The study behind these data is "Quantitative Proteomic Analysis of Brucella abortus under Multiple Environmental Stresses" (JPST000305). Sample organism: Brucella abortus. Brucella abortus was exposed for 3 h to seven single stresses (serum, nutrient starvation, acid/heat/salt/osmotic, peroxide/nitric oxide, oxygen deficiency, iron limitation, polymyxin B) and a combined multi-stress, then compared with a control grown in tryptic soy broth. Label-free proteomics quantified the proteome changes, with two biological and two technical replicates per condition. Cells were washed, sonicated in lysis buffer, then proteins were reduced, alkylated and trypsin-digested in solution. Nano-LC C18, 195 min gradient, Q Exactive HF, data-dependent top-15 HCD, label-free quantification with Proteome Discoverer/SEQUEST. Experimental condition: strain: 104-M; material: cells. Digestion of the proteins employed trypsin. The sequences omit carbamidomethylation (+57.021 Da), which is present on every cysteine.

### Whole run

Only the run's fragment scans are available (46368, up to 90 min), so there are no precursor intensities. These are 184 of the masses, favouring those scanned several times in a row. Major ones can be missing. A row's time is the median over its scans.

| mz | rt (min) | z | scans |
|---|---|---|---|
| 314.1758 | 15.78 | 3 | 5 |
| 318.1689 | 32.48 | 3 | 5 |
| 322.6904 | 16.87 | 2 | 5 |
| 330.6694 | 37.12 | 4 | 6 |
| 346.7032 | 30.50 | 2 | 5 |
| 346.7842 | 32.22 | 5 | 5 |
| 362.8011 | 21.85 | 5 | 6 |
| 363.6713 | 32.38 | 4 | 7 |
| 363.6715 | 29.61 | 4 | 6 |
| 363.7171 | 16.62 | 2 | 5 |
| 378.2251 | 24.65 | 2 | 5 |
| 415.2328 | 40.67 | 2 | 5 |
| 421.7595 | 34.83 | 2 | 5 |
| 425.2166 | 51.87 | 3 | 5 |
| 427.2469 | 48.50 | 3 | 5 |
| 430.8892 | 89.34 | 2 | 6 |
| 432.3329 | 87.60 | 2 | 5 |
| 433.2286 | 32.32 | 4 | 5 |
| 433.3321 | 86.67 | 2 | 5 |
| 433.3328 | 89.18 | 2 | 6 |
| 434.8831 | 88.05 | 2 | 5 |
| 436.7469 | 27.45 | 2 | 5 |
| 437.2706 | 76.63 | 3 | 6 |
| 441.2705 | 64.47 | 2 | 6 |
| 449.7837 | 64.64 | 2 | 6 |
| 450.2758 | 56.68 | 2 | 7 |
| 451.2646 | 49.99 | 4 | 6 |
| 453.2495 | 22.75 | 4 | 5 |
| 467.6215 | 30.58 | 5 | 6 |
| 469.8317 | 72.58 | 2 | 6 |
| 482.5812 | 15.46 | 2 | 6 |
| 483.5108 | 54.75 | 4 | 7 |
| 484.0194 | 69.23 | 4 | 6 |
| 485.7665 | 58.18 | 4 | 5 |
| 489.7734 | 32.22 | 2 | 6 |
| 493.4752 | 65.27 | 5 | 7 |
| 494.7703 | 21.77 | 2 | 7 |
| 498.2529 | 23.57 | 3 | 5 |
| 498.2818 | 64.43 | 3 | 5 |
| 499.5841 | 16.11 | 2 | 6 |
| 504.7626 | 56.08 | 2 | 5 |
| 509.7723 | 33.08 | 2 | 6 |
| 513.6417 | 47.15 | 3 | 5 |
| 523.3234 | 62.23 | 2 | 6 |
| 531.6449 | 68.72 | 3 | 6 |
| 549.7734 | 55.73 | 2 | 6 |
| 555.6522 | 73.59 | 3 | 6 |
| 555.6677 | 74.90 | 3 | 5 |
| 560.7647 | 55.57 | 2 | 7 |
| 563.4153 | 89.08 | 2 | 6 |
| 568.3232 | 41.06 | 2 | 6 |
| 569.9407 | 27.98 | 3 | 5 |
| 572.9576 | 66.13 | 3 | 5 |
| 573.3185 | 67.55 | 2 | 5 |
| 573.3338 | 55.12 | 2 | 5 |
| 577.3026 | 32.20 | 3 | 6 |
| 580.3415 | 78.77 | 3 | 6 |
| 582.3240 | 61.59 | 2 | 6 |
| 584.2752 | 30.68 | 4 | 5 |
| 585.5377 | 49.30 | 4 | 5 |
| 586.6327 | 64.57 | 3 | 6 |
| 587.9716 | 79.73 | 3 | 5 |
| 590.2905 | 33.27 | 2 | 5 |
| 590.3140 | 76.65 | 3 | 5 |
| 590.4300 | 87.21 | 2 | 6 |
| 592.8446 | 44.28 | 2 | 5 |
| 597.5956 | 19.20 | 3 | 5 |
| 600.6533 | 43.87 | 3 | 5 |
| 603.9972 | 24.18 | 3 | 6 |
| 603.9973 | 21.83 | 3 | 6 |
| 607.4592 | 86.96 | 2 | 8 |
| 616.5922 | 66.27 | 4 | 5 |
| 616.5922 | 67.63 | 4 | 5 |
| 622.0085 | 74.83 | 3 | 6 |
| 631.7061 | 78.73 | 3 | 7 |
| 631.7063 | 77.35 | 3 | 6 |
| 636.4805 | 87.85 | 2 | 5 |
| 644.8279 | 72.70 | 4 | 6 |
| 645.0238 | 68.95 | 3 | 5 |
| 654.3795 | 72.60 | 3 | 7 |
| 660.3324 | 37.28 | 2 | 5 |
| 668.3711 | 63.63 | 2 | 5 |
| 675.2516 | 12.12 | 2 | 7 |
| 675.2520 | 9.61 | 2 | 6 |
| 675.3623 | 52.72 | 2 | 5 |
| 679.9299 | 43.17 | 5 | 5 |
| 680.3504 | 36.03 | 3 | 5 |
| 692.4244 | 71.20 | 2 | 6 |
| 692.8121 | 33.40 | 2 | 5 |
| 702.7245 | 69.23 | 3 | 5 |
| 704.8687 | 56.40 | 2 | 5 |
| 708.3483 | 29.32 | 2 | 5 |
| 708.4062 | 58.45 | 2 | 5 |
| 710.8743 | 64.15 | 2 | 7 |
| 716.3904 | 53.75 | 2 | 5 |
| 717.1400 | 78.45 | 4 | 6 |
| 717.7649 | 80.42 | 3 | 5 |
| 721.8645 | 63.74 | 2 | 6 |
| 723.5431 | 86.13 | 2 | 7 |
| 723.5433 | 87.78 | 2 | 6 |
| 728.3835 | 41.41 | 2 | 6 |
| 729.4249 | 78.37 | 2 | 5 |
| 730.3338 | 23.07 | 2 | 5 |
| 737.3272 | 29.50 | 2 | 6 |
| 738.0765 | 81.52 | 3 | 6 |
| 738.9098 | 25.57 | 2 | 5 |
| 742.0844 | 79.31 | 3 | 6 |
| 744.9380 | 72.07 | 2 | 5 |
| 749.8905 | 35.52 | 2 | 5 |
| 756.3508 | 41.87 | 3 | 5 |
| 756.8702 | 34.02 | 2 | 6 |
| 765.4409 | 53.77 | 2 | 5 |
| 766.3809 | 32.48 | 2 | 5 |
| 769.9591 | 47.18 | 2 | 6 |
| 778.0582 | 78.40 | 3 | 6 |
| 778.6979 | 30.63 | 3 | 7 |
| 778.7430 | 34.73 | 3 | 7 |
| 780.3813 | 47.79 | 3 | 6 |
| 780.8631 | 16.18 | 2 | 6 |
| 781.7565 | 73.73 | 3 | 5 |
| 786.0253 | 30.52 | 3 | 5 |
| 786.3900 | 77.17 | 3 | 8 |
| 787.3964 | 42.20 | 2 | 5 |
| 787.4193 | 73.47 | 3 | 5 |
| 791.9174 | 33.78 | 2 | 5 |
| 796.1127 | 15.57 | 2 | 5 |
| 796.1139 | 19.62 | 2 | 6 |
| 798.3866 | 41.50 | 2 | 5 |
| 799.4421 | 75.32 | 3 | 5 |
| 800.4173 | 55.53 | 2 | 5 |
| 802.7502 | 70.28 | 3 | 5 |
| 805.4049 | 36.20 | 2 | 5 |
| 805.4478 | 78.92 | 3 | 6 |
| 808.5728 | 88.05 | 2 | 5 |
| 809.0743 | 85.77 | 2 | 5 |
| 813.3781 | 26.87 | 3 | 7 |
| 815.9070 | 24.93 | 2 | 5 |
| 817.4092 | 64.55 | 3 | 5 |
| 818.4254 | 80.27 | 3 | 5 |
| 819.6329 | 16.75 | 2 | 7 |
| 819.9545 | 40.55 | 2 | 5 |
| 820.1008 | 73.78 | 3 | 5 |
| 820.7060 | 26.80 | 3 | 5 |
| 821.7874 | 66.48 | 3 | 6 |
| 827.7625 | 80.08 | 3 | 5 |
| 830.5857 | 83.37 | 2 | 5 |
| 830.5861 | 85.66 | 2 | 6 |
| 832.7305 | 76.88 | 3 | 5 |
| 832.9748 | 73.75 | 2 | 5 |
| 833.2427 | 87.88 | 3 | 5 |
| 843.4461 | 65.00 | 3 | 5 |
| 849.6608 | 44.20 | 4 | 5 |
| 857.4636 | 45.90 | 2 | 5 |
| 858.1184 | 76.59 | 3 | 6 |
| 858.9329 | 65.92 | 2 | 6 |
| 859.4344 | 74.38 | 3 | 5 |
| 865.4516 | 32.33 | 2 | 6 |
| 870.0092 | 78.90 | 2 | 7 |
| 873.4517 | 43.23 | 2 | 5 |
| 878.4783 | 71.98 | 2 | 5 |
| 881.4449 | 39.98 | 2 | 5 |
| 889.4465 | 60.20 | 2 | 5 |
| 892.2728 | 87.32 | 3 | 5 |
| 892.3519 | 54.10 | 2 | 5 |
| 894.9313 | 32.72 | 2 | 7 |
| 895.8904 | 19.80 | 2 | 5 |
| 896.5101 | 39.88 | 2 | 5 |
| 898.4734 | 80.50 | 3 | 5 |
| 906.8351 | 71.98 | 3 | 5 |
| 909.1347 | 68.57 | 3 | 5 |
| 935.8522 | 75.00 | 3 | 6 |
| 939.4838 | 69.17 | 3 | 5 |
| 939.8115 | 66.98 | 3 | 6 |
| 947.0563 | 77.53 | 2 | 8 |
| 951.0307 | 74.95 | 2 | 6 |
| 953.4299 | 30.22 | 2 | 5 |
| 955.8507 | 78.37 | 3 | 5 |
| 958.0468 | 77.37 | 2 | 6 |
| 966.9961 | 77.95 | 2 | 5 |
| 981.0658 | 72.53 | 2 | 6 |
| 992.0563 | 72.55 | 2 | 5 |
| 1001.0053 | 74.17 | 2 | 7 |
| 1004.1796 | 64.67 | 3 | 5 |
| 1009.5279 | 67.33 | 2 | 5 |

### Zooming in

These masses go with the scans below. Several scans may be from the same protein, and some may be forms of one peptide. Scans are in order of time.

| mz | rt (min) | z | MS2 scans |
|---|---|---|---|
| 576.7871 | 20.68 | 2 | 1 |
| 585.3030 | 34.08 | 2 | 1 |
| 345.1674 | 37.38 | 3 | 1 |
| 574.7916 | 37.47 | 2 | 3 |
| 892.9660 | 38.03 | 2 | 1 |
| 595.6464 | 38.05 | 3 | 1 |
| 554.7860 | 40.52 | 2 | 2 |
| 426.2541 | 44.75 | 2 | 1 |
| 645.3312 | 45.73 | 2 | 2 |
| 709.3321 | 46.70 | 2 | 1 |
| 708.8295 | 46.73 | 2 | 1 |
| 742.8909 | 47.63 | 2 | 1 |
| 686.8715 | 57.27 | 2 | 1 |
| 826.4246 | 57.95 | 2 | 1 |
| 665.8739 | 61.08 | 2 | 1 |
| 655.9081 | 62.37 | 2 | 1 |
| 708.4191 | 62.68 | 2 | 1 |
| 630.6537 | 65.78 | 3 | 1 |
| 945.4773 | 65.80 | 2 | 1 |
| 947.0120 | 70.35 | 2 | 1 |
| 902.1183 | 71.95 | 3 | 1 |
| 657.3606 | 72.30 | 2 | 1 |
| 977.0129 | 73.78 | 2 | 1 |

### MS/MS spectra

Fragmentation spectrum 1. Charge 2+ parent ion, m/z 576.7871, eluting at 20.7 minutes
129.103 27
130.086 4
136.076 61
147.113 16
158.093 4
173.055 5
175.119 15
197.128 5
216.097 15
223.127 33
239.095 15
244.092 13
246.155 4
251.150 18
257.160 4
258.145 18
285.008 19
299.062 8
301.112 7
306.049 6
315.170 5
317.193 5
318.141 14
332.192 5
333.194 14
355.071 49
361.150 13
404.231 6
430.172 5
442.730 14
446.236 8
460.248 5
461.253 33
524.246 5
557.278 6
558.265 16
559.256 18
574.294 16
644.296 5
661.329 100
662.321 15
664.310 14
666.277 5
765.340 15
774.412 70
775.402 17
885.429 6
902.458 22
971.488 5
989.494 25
Possible sequences:
1) YSQLSQEAAR: 99%
Peak identities: 136.076 [imm(Y)] | 158.093 [y1-NH3] | 175.119 [y1] | 216.097 [int(SQ)] | 246.155 [y2] | 317.193 [y3] | 361.150 [b3-H2O] | 442.730 [y8-H2O^2+] | 446.236 [y4] | 574.294 [y5] | 644.296 [y6-NH3] | 661.329 [y6] | 774.412 [y7] | 885.429 [y8-NH3] | 902.458 [y8] | 971.488 [y9-H2O] | 989.494 [y9]

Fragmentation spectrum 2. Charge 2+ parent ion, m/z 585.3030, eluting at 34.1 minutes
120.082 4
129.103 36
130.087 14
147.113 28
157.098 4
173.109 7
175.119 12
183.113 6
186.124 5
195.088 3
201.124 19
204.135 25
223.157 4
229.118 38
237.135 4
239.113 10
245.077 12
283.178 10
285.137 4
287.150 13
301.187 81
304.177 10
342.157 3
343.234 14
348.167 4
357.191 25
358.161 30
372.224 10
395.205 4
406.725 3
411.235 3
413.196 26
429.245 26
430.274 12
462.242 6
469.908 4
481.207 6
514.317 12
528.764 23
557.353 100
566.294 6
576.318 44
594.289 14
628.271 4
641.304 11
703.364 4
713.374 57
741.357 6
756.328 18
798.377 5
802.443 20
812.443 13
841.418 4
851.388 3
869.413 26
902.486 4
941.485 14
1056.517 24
Possible sequences:
1) IDEVHFGAPGK: 99%
Peak identities: 120.082 [imm(F)] | 129.103 [y1-H2O] | 130.087 [y1-NH3] | 147.113 [y1] | 186.124 [y2-H2O] | 201.124 [a2] | 204.135 [y2] | 229.118 [b2] | 237.135 [int(VH)] | 245.077 [int(DE)] | 283.178 [y3-H2O] | 285.137 [int(HF)] | 301.187 [y3] | 342.157 [int(HFG)] | 357.191 [y7^2+] | 358.161 [b3] | 372.224 [y4] | 406.725 [y8^2+] | 413.196 [int(HFGA)] | 429.245 [y5] | 462.242 [y9-H2O^2+] | 481.207 [int(DEVH)] | 528.764 [y10^2+] | 566.294 [a5] | 576.318 [y6] | 594.289 [b5] | 713.374 [y7] | 741.357 [b6] | 798.377 [b7] | 812.443 [y8] | 841.418 [a8] | 869.413 [b8] | 941.485 [y9] | 1056.517 [y10]

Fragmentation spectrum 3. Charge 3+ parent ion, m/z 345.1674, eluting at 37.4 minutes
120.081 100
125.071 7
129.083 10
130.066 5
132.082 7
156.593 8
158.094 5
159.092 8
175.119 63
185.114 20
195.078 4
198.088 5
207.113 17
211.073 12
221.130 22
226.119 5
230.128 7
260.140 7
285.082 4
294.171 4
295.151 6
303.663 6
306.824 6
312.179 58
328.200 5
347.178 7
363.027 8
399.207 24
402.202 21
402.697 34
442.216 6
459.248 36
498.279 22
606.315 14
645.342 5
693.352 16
Possible sequences:
1) DPQSFFHR: 99%
Peak identities: 120.081 [imm(F)] | 156.593 [y2^2+] | 158.094 [y1-NH3] | 175.119 [y1] | 195.078 [b2-H2O] | 226.119 [int(PQ)] | 230.128 [y3^2+] | 294.171 [y2-H2O] | 295.151 [y2-NH3] | 303.663 [y4^2+] | 306.824 [y7^3+] | 312.179 [y2] | 347.178 [y5^2+] | 402.202 [y6-H2O^2+] | 402.697 [y6-NH3^2+] | 442.216 [y3-NH3] | 459.248 [y3] | 606.315 [y4] | 693.352 [y5]

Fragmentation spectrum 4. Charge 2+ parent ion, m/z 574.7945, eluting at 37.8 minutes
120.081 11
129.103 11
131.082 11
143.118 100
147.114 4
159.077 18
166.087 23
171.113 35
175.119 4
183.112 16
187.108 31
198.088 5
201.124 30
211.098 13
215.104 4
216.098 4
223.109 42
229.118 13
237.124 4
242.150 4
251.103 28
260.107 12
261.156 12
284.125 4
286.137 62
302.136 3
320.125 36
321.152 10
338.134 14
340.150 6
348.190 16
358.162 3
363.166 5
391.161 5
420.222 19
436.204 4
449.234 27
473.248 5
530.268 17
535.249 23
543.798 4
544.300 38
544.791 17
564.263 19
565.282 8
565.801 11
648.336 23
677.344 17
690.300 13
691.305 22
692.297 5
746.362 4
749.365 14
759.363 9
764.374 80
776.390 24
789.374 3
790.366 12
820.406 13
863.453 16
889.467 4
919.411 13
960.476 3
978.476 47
Possible sequences:
1) GIDVSLDTSNK: 99%
Peak identities: 129.103 [y1-H2O] | 143.118 [a2] | 147.114 [y1] | 171.113 [b2] | 261.156 [y2] | 284.125 [int(DVS-H2O)] | 286.137 [b3] | 302.136 [int(DVS)] | 348.190 [y3] | 449.234 [y4] | 564.263 [y5] | 677.344 [y6] | 746.362 [y7-H2O] | 764.374 [y7] | 863.453 [y8] | 960.476 [y9-H2O] | 978.476 [y9]

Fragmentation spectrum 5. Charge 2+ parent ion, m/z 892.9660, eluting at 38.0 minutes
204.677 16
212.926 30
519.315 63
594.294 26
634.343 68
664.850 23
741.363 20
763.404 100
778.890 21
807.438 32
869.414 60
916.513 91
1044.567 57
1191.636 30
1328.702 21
Relative to scan 2, this peptide measures about 615.33 Da heavier. The peaks in common include scan 2's b5, b6 and b8. Shifted by that mass, divided by the ion's charge: that scan's y3 to 916.513 (y9 here), y5 to 1044.567 (y11 here), y6 to 1191.636 (y12 here), y7 to 1328.702 (y13 here), y7^2+ to 664.850 (y13^2+ here).
Possible sequences:
1) IDEVHFGAPGKN[Deamidated]GTTLK: 90%
Peak identities: 519.315 [y5] | 594.294 [b5] | 634.343 [y6] | 664.850 [y13^2+] | 741.363 [b6] | 869.414 [b8] | 916.513 [y9] | 1044.567 [y11] | 1191.636 [y12] | 1328.702 [y13]

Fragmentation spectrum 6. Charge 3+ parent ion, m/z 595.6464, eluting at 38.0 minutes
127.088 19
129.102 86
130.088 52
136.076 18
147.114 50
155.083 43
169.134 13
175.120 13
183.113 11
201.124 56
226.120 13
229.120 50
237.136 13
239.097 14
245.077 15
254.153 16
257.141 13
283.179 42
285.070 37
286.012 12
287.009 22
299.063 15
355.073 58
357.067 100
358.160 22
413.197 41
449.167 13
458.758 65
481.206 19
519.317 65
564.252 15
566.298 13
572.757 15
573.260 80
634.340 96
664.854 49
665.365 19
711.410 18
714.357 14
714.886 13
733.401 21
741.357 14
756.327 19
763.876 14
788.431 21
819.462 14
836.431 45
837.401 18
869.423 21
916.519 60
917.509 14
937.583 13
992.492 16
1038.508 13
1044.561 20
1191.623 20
The same neutral mass as scan 5, in a different charge state and at about the same time. The peaks in common include scan 5's b6, b8, y5, y6, y9, y11, y12 and y13^2+.
Possible sequences:
1) IDEVHFGAPGKN[Deamidated]GTTLK: 99%
Peak identities: 127.088 [int(PG-CO)] | 129.102 [y1-H2O] | 130.088 [y1-NH3] | 147.114 [y1] | 155.083 [int(PG)] | 201.124 [a2] | 226.120 [int(GAP)] | 229.120 [b2] | 237.136 [int(VH)] | 245.077 [int(DE)] | 283.179 [int(PGK)] | 358.160 [b3] | 413.197 [int(HFGA)] | 458.758 [y9^2+] | 481.206 [int(DEVH)] | 519.317 [y5] | 634.340 [y6] | 664.854 [y13^2+] | 741.357 [b6] | 819.462 [y8] | 836.431 [y16^2+] | 869.423 [b8] | 916.519 [y9] | 1044.561 [y11] | 1191.623 [y12]

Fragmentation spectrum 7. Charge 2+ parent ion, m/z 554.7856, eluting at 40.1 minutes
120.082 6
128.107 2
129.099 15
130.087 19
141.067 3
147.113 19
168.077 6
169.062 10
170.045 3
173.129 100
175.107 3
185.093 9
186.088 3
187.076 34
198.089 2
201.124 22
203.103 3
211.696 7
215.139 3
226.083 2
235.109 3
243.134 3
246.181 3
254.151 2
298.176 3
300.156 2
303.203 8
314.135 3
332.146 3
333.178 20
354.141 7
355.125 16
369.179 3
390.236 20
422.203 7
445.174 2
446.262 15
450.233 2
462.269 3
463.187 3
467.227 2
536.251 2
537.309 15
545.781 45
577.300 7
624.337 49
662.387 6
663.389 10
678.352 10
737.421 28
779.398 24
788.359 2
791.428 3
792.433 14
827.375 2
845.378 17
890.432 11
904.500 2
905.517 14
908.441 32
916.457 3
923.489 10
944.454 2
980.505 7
Possible sequences:
1) QGGELSFSGVK: 99%
Peak identities: 120.082 [imm(F)] | 130.087 [y1-NH3] | 147.113 [y1] | 168.077 [b2-H2O] | 169.062 [b2-NH3] | 173.129 [int(LS-CO)] | 186.088 [b2] | 201.124 [int(LS)] | 215.139 [int(EL-CO)] | 226.083 [b3-NH3] | 235.109 [int(SF)] | 243.134 [int(EL)] | 246.181 [y2] | 300.156 [int(GEL)] | 303.203 [y3] | 354.141 [b4-H2O] | 355.125 [b4-NH3] | 390.236 [y4] | 467.227 [b5-H2O] | 537.309 [y5] | 545.781 [precursor-H2O^2+] | 624.337 [y6] | 737.421 [y7] | 788.359 [b8-H2O] | 845.378 [b9-H2O] | 923.489 [y9] | 944.454 [b10-H2O] | 980.505 [y10]

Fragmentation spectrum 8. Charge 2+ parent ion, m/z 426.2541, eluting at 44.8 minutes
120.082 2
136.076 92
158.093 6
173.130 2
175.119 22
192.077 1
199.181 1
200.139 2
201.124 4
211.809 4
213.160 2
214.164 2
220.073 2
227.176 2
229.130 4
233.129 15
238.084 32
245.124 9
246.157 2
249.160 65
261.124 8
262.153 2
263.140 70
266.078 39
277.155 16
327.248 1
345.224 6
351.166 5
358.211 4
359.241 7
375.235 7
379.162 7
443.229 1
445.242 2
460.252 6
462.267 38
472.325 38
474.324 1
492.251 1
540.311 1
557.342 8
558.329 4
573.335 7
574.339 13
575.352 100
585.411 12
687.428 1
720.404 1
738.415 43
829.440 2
Possible sequences:
1) IYLSLSR: 99%
Peak identities: 136.076 [imm(Y)] | 158.093 [y1-NH3] | 173.130 [int(LS-CO)] | 175.119 [y1] | 201.124 [int(LS)] | 245.124 [y2-NH3] | 249.160 [a2] | 262.153 [y2] | 277.155 [b2] | 358.211 [y3-NH3] | 375.235 [y3] | 445.242 [y4-NH3] | 462.267 [y4] | 557.342 [y5-H2O] | 558.329 [y5-NH3] | 575.352 [y5] | 720.404 [y6-H2O] | 738.415 [y6]

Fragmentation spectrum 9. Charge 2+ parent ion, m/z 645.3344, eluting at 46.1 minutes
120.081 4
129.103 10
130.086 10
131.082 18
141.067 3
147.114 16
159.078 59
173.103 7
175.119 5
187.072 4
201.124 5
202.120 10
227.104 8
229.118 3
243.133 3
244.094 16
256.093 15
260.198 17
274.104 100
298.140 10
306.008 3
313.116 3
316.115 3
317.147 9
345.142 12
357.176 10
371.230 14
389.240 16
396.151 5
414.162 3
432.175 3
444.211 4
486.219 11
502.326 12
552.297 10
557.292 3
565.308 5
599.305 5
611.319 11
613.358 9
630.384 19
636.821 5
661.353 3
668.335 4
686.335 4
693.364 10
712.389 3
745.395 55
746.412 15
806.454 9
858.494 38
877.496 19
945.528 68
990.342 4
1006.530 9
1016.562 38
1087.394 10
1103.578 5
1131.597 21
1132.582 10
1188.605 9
Possible sequences:
1) TGDASLDQLEIK: 99%
Peak identities: 129.103 [y1-H2O] | 130.086 [y1-NH3] | 131.082 [a2] | 141.067 [b2-H2O] | 147.114 [y1] | 159.078 [b2] | 187.072 [int(DA)] | 201.124 [int(SL)] | 229.118 [int(LD)] | 243.133 [int(LE)] | 244.094 [int(DQ)] | 256.093 [b3-H2O] | 260.198 [y2] | 274.104 [b3] | 317.147 [a4] | 345.142 [b4] | 357.176 [int(LDQ)] | 371.230 [y3-H2O] | 389.240 [y3] | 414.162 [b5-H2O] | 432.175 [b5] | 444.211 [int(SLDQ)] | 486.219 [int(DQLE)] | 502.326 [y4] | 557.292 [y10-H2O^2+] | 613.358 [y5-NH3] | 630.384 [y5] | 636.821 [precursor-NH3^2+] | 858.494 [y7] | 945.528 [y8] | 1016.562 [y9] | 1131.597 [y10] | 1188.605 [y11]
Probable second peptide in the scan: VSPEALQYINR/2 at m/z 645.35, with 175.119 [y1] | 565.308 [y4] | 806.454 [y6] | 877.496 [y7] | 1006.530 [y8]

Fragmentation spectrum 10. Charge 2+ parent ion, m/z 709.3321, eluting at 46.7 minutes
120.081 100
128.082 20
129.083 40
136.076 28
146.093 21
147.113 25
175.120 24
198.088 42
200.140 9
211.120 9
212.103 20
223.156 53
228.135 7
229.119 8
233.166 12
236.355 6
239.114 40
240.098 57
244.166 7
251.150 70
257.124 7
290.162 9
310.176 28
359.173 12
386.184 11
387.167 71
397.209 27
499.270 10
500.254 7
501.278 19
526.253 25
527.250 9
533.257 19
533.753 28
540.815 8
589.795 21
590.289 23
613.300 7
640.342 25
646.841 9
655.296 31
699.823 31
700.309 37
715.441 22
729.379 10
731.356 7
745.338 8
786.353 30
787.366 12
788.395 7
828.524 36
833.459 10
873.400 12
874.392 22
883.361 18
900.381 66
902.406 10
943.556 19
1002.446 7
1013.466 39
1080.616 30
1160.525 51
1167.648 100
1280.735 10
Possible sequences:
1) QQFLNMEESYK via the M+1 peak: 99%
Peak identities: 120.081 [imm(F)] | 136.076 [imm(Y)] | 147.113 [y1] | 200.140 [int(LN-CO)] | 228.135 [int(LN)] | 239.114 [b2-H2O] | 240.098 [b2-NH3] | 257.124 [b2] | 310.176 [y2] | 359.173 [int(LNM)] | 386.184 [b3-H2O] | 387.167 [b3-NH3] | 397.209 [y3] | 499.270 [b4-H2O] | 500.254 [b4-NH3] | 526.253 [y4] | 655.296 [y5] | 699.823 [precursor-H2O^2+] | 700.309 [precursor-NH3^2+] | 745.338 [b6-NH3] | 873.400 [b7-H2O] | 883.361 [y7-NH3] | 900.381 [y7] | 1002.446 [b8-H2O] | 1013.466 [y8] | 1160.525 [y9]

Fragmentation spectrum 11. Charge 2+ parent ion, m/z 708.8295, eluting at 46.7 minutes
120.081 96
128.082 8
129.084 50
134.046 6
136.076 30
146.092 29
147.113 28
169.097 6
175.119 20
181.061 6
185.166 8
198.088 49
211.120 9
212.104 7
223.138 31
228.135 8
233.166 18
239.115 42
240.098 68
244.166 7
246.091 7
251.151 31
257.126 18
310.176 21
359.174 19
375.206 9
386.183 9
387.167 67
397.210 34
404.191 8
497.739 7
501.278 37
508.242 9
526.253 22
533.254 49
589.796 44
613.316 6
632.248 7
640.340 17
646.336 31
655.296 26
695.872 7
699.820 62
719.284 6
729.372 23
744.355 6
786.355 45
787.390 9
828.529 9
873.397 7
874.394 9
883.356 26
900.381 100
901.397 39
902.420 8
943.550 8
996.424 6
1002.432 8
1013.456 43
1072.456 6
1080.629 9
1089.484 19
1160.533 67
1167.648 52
Possible sequences:
1) QQFLNMEESYK: 99%
Peak identities: 120.081 [imm(F)] | 136.076 [imm(Y)] | 147.113 [y1] | 228.135 [int(LN)] | 239.115 [b2-H2O] | 240.098 [b2-NH3] | 246.091 [int(NM)] | 257.126 [b2] | 310.176 [y2] | 359.174 [int(LNM)] | 375.206 [int(FLN)] | 386.183 [b3-H2O] | 387.167 [b3-NH3] | 397.210 [y3] | 404.191 [b3] | 508.242 [y4-H2O] | 526.253 [y4] | 613.316 [b5-H2O] | 655.296 [y5] | 699.820 [precursor-H2O^2+] | 744.355 [b6-H2O] | 873.397 [b7-H2O] | 883.356 [y7-NH3] | 900.381 [y7] | 1002.432 [b8-H2O] | 1013.456 [y8] | 1160.533 [y9]

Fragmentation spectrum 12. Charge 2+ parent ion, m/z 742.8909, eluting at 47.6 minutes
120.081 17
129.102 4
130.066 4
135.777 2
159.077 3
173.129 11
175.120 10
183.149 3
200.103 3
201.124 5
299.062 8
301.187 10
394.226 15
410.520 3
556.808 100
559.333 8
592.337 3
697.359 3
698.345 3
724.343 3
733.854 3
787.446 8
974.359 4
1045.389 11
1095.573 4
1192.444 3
Possible sequences:
1) SLGDPIDLDEVRR: 90%
Peak identities: 173.129 [a2] | 175.120 [y1] | 201.124 [b2] | 394.226 [y6^2+] | 556.808 [y9^2+] | 559.333 [y4] | 787.446 [y6] | 1095.573 [y9-NH3]

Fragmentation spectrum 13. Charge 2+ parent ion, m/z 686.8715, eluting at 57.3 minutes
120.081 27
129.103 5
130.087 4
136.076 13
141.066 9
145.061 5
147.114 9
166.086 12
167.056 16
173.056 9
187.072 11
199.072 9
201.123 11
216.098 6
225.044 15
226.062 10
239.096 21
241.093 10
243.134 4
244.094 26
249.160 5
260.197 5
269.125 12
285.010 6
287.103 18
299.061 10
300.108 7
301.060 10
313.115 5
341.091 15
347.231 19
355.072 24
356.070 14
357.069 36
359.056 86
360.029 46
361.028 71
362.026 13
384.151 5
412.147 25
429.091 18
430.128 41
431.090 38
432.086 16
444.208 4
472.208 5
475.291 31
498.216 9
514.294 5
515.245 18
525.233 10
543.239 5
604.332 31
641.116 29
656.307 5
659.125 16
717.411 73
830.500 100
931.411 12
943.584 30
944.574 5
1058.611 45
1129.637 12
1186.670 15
Possible sequences:
1) AN[Deamidated]GADIILEGASLK: 98%
Peak identities: 129.103 [y1-H2O] | 130.087 [y1-NH3] | 147.114 [y1] | 187.072 [b2] | 216.098 [a3] | 244.094 [b3] | 260.197 [y2] | 347.231 [y3] | 412.147 [b5-H2O] | 475.291 [y5] | 515.245 [a6] | 525.233 [b6-H2O] | 543.239 [b6] | 604.332 [y6] | 717.411 [y7] | 830.500 [y8] | 943.584 [y9] | 1058.611 [y10] | 1129.637 [y11] | 1186.670 [y12]

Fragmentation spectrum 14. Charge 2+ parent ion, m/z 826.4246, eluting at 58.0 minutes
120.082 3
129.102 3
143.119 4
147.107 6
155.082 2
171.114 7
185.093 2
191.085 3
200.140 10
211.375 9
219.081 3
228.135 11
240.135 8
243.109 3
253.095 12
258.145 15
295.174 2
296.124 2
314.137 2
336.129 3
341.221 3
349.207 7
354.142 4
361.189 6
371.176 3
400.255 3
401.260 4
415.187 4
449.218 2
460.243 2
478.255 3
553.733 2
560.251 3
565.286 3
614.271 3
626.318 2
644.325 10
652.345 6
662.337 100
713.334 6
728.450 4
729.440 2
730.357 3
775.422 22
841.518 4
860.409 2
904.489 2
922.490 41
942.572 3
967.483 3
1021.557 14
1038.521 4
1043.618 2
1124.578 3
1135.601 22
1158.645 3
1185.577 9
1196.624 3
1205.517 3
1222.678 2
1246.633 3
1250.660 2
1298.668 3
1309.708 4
Possible sequences:
1) GLSMQNVFIPSETTK: 99%
Peak identities: 120.082 [imm(F)] | 129.102 [y1-H2O] | 143.119 [a2] | 171.114 [b2] | 185.093 [int(PS)] | 191.085 [int(SM-CO)] | 219.081 [int(SM)] | 240.135 [b3-H2O] | 243.109 [int(QN)] | 258.145 [b3] | 296.124 [int(PSE-H2O)] | 314.137 [int(PSE)] | 349.207 [y3] | 361.189 [int(NVF)] | 371.176 [b4-H2O] | 460.243 [y4-H2O] | 478.255 [y4] | 565.286 [y5] | 644.325 [y6-H2O] | 662.337 [y6] | 713.334 [b7-NH3] | 730.357 [b7] | 775.422 [y7] | 922.490 [y8] | 1021.557 [y9] | 1135.601 [y10] | 1246.633 [y11-NH3]

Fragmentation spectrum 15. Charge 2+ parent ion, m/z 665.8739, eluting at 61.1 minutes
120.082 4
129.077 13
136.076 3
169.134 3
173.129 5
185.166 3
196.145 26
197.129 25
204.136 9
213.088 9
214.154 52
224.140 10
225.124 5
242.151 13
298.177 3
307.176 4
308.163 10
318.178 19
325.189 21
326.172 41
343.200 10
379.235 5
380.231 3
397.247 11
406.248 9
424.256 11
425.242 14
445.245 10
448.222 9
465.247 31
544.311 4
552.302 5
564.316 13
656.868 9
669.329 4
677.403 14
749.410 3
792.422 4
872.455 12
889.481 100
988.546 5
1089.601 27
Possible sequences:
1) QITVPDLVFNGK: 99%
Peak identities: 120.082 [imm(F)] | 169.134 [int(VP-CO)] | 197.129 [int(VP)] | 204.136 [y2] | 213.088 [int(PD)] | 214.154 [a2] | 224.140 [b2-H2O] | 225.124 [b2-NH3] | 242.151 [b2] | 298.177 [int(TVP)] | 318.178 [y3] | 325.189 [b3-H2O] | 326.172 [b3-NH3] | 343.200 [b3] | 424.256 [b4-H2O] | 425.242 [b4-NH3] | 445.245 [y8^2+] | 448.222 [y4-NH3] | 465.247 [y4] | 564.316 [y5] | 656.868 [precursor-H2O^2+] | 677.403 [y6] | 792.422 [y7] | 872.455 [y8-NH3] | 889.481 [y8] | 988.546 [y9] | 1089.601 [y10]

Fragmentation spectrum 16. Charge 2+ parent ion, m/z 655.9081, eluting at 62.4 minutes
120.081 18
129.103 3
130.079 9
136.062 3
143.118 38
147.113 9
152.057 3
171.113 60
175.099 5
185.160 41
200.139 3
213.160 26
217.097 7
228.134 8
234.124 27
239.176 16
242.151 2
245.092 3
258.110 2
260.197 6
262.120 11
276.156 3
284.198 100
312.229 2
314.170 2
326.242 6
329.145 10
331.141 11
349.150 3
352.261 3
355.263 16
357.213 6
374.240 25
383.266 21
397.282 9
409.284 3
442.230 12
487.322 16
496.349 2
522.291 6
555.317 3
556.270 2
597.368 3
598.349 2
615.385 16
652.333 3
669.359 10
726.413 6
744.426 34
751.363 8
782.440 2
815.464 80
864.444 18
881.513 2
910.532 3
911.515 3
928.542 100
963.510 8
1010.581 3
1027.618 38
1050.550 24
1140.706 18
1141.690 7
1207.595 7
Possible sequences:
1) AVLVLAEQLNLK: 99%
Peak identities: 129.103 [y1-H2O] | 143.118 [a2] | 147.113 [y1] | 171.113 [b2] | 200.139 [int(LN-CO)] | 213.160 [int(VL)] | 228.134 [int(LN)] | 242.151 [int(QL)] | 258.110 [int(EQ)] | 260.197 [y2] | 284.198 [b3] | 312.229 [int(VLV)] | 314.170 [int(LAE)] | 326.242 [int(LVL)] | 329.145 [int(AEQ)] | 357.213 [y3-NH3] | 374.240 [y3] | 383.266 [b4] | 397.282 [int(LVLA)] | 442.230 [int(LAEQ)] | 487.322 [y4] | 496.349 [b5] | 615.385 [y5] | 726.413 [y6-H2O] | 744.426 [y6] | 815.464 [y7] | 910.532 [y8-H2O] | 911.515 [y8-NH3] | 928.542 [y8] | 1010.581 [y9-NH3] | 1027.618 [y9] | 1140.706 [y10]
Probable second peptide in the scan: NFSVLNDFVEK/2 at m/z 656.33, with 262.120 [b2] | 276.156 [y2] | 349.150 [b3] | 522.291 [y4] | 751.363 [y6] | 864.444 [y7] | 963.510 [y8] | 1050.550 [y9]

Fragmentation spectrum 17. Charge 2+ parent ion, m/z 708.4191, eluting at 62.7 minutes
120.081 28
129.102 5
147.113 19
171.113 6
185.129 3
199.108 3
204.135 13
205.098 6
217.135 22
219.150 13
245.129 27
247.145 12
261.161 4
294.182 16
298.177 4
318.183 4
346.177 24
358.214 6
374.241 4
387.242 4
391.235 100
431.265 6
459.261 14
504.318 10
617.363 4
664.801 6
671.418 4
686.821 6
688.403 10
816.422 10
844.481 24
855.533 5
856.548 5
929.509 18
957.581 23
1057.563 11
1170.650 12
Possible sequences:
1) TPFIIGVAGSVAVGK: 99%
Peak identities: 120.081 [imm(F)] | 129.102 [y1-H2O] | 147.113 [y1] | 171.113 [a2] | 199.108 [b2] | 204.135 [y2] | 318.183 [a3] | 346.177 [b3] | 358.214 [int(PFI)] | 374.241 [y4] | 431.265 [a4] | 459.261 [b4] | 617.363 [y7] | 688.403 [y8] | 957.581 [y11]
Probable second peptide in the scan: FVLQLEAQLAER/2 at m/z 708.90, with 247.145 [b2] | 816.422 [y7] | 929.509 [b8] | 1057.563 [y9] | 1170.650 [y10]

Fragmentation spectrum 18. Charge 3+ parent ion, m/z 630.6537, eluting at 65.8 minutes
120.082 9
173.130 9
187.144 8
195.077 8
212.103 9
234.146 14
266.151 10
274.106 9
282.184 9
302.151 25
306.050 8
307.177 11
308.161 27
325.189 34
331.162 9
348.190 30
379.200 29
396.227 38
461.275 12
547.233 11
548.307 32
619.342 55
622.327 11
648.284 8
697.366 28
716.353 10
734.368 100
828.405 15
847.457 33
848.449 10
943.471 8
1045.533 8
Possible sequences:
1) NPLAPFGMNTLDASLNSK: 99%
Peak identities: 120.082 [imm(F)] | 195.077 [b2-NH3] | 212.103 [b2] | 234.146 [y2] | 274.106 [int(DAS)] | 282.184 [int(PLA)] | 302.151 [int(PFG)] | 307.177 [b3-H2O] | 308.161 [b3-NH3] | 325.189 [b3] | 331.162 [y3-NH3] | 348.190 [y3] | 379.200 [b4-NH3] | 396.227 [b4] | 461.275 [y4] | 547.233 [int(PFGMN)] | 548.307 [y5] | 619.342 [y6] | 622.327 [b6-H2O] | 648.284 [int(PFGMNT)] | 697.366 [b7] | 716.353 [y7-H2O] | 734.368 [y7] | 828.405 [b8] | 847.457 [y8] | 1045.533 [y10-NH3]

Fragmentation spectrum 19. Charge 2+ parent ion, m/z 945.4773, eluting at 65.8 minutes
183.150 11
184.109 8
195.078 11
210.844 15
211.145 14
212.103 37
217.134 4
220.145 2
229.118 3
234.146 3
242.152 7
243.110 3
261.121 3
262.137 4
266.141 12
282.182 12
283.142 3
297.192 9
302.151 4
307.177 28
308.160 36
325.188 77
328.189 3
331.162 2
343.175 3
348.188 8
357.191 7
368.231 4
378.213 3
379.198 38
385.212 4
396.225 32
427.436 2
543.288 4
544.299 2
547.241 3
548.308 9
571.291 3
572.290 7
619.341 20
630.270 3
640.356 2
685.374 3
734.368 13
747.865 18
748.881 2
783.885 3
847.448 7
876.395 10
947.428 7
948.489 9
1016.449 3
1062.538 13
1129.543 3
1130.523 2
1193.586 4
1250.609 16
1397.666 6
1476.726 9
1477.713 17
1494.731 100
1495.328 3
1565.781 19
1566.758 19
Same neutral mass as scan 18, at another charge and at about the same time. Shared peaks include scan 18's b3, b4, y2, y3, y5, y6, y7 and y8.
Possible sequences:
1) NPLAPFGMNTLDASLNSK: 99%
Peak identities: 183.150 [int(PL-CO)] | 184.109 [a2] | 195.078 [b2-NH3] | 211.145 [int(PL)] | 212.103 [b2] | 229.118 [int(LD)] | 234.146 [y2] | 282.182 [int(PLA)] | 297.192 [a3] | 302.151 [int(PFG)] | 307.177 [b3-H2O] | 308.160 [b3-NH3] | 325.188 [b3] | 331.162 [y3-NH3] | 348.188 [y3] | 368.231 [a4] | 378.213 [b4-H2O] | 379.198 [b4-NH3] | 396.225 [b4] | 548.308 [y5] | 619.341 [y6] | 640.356 [b6] | 734.368 [y7] | 747.865 [y14^2+] | 847.448 [y8] | 948.489 [y9] | 1062.538 [y10] | 1193.586 [y11] | 1250.609 [y12] | 1397.666 [y13] | 1476.726 [y14-H2O] | 1477.713 [y14-NH3] | 1494.731 [y14] | 1565.781 [y15]

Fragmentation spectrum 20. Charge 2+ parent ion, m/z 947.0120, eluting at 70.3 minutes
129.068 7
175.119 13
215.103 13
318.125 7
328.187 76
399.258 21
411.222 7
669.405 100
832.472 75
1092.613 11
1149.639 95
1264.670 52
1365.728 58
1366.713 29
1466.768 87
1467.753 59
Possible sequences:
1) VDLVTTDGFLYPNAVLR: 99%
Peak identities: 175.119 [y1] | 215.103 [b2] | 328.187 [b3] | 669.405 [y6] | 832.472 [y7] | 1092.613 [y9] | 1149.639 [y10] | 1264.670 [y11] | 1365.728 [y12] | 1466.768 [y13]

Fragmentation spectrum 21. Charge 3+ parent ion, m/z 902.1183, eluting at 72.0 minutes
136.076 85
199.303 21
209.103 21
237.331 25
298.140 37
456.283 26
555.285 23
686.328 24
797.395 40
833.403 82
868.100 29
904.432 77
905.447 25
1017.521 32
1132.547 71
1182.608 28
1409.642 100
Possible sequences:
1) APELGTIDITGNLGGYDLAFMEAAHK: 90%
Peak identities: 136.076 [imm(Y)] | 209.103 [int(AH)] | 298.140 [b3] | 555.285 [y5] | 686.328 [y6] | 797.395 [b8] | 833.403 [y7] | 904.432 [y8] | 1017.521 [y9] | 1132.547 [y10] | 1182.608 [b12] | 1409.642 [y13]

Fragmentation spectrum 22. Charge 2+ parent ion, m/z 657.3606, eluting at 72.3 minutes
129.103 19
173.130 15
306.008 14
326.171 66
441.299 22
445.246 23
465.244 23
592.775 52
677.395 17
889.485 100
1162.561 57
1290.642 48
Relative to scan 15, this peptide measures about 17.03 Da lighter. The peaks in common include scan 15's y4, y6, y8 and y8^2+. Moved by the same mass: that scan's b3 to 326.171.
Possible sequences:
1) [Gln->pyro-Glu]-QITVPDLVFNGK: 90%
Peak identities: 129.103 [y1-H2O] | 326.171 [b3] | 445.246 [y8^2+] | 465.244 [y4] | 677.395 [y6] | 889.485 [y8]

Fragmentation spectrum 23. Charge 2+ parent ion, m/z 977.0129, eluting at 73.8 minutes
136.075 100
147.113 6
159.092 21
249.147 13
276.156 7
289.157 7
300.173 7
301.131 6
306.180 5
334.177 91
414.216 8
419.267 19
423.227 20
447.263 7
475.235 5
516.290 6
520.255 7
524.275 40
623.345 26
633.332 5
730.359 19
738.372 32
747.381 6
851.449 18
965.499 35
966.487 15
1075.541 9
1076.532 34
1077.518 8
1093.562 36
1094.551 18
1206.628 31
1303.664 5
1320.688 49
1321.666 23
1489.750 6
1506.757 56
Possible sequences:
1) IGYIWNIQNIDVTFEK: 99%
Peak identities: 136.075 [imm(Y)] | 147.113 [y1] | 159.092 [imm(W)] | 276.156 [y2] | 300.173 [int(IW)] | 301.131 [int(WN)] | 306.180 [a3] | 334.177 [b3] | 414.216 [int(IWN)] | 419.267 [a4] | 423.227 [y3] | 447.263 [b4] | 520.255 [int(GYIW)] | 524.275 [y4] | 623.345 [y5] | 633.332 [b5] | 730.359 [b6-NH3] | 738.372 [y6] | 747.381 [b6] | 851.449 [y7] | 965.499 [y8] | 1075.541 [y9-H2O] | 1076.532 [y9-NH3] | 1093.562 [y9] | 1206.628 [y10] | 1303.664 [y11-NH3] | 1320.688 [y11] | 1489.750 [y12-NH3] | 1506.757 [y12]

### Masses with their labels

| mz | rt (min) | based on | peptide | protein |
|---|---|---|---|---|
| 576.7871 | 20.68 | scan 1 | YSQLSQEAAR | coaA |
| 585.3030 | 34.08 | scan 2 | IDEVHFGAPGK | DUF945 domain-containing protein (Q57DZ7) |
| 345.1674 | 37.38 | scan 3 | DPQSFFHR | coaA |
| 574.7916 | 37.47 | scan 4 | GIDVSLDTSNK | DUF945 domain-containing protein (Q57DZ7) |
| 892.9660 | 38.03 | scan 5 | IDEVHFGAPGKN[Deamidated]GTTLK | DUF945 domain-containing protein (Q57DZ7) |
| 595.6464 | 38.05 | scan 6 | IDEVHFGAPGKN[Deamidated]GTTLK | DUF945 domain-containing protein (Q57DZ7) |
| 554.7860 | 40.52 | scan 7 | QGGELSFSGVK | DUF945 domain-containing protein (Q57DZ7) |
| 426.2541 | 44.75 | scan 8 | IYLSLSR | coaA |
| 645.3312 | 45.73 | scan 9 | TGDASLDQLEIK | DUF945 domain-containing protein (Q57DZ7) |
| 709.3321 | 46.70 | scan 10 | QQFLNMEESYK via the M+1 peak | coaA |
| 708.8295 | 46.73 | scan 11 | QQFLNMEESYK | coaA |
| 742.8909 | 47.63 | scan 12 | SLGDPIDLDEVRR | coaA |
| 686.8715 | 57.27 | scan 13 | AN[Deamidated]GADIILEGASLK | DUF945 domain-containing protein (Q57DZ7) |
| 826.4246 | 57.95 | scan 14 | GLSMQNVFIPSETTK | DUF945 domain-containing protein (Q57DZ7) |
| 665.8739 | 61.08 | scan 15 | QITVPDLVFNGK | DUF945 domain-containing protein (Q57DZ7) |
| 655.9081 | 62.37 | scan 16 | AVLVLAEQLNLK | DUF945 domain-containing protein (Q57DZ7) |
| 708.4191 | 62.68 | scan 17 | TPFIIGVAGSVAVGK | coaA |
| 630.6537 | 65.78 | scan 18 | NPLAPFGMNTLDASLNSK | DUF945 domain-containing protein (Q57DZ7) |
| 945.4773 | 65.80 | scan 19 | NPLAPFGMNTLDASLNSK | DUF945 domain-containing protein (Q57DZ7) |
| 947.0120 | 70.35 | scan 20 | VDLVTTDGFLYPNAVLR | coaA |
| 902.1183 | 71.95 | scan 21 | APELGTIDITGNLGGYDLAFMEAAHK | DUF945 domain-containing protein (Q57DZ7) |
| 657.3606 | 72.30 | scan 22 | [Gln->pyro-Glu]-QITVPDLVFNGK | DUF945 domain-containing protein (Q57DZ7) |
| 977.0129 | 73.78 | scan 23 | IGYIWNIQNIDVTFEK | DUF945 domain-containing protein (Q57DZ7) |

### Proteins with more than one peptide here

- Scans 1, 3, 8, 10, 11, 12, 17 and 20: 7 peptides of Pantothenate kinase (coaA, Q57AH1). These scans cover residues 45-64, 81-106, 126-142 and 259-276 of its 322 residues.
- Scans 2, 4, 5, 6, 7, 9, 13, 14, 15, 16, 18, 19, 21, 22 and 23: 12 peptides of DUF945 domain-containing protein (BruAb1_0769, Q57DZ7). These scans cover residues 47-71, 102-113, 124-138, 152-179, 183-198, 202-219, 226-263 and 281-292 of its 398 residues.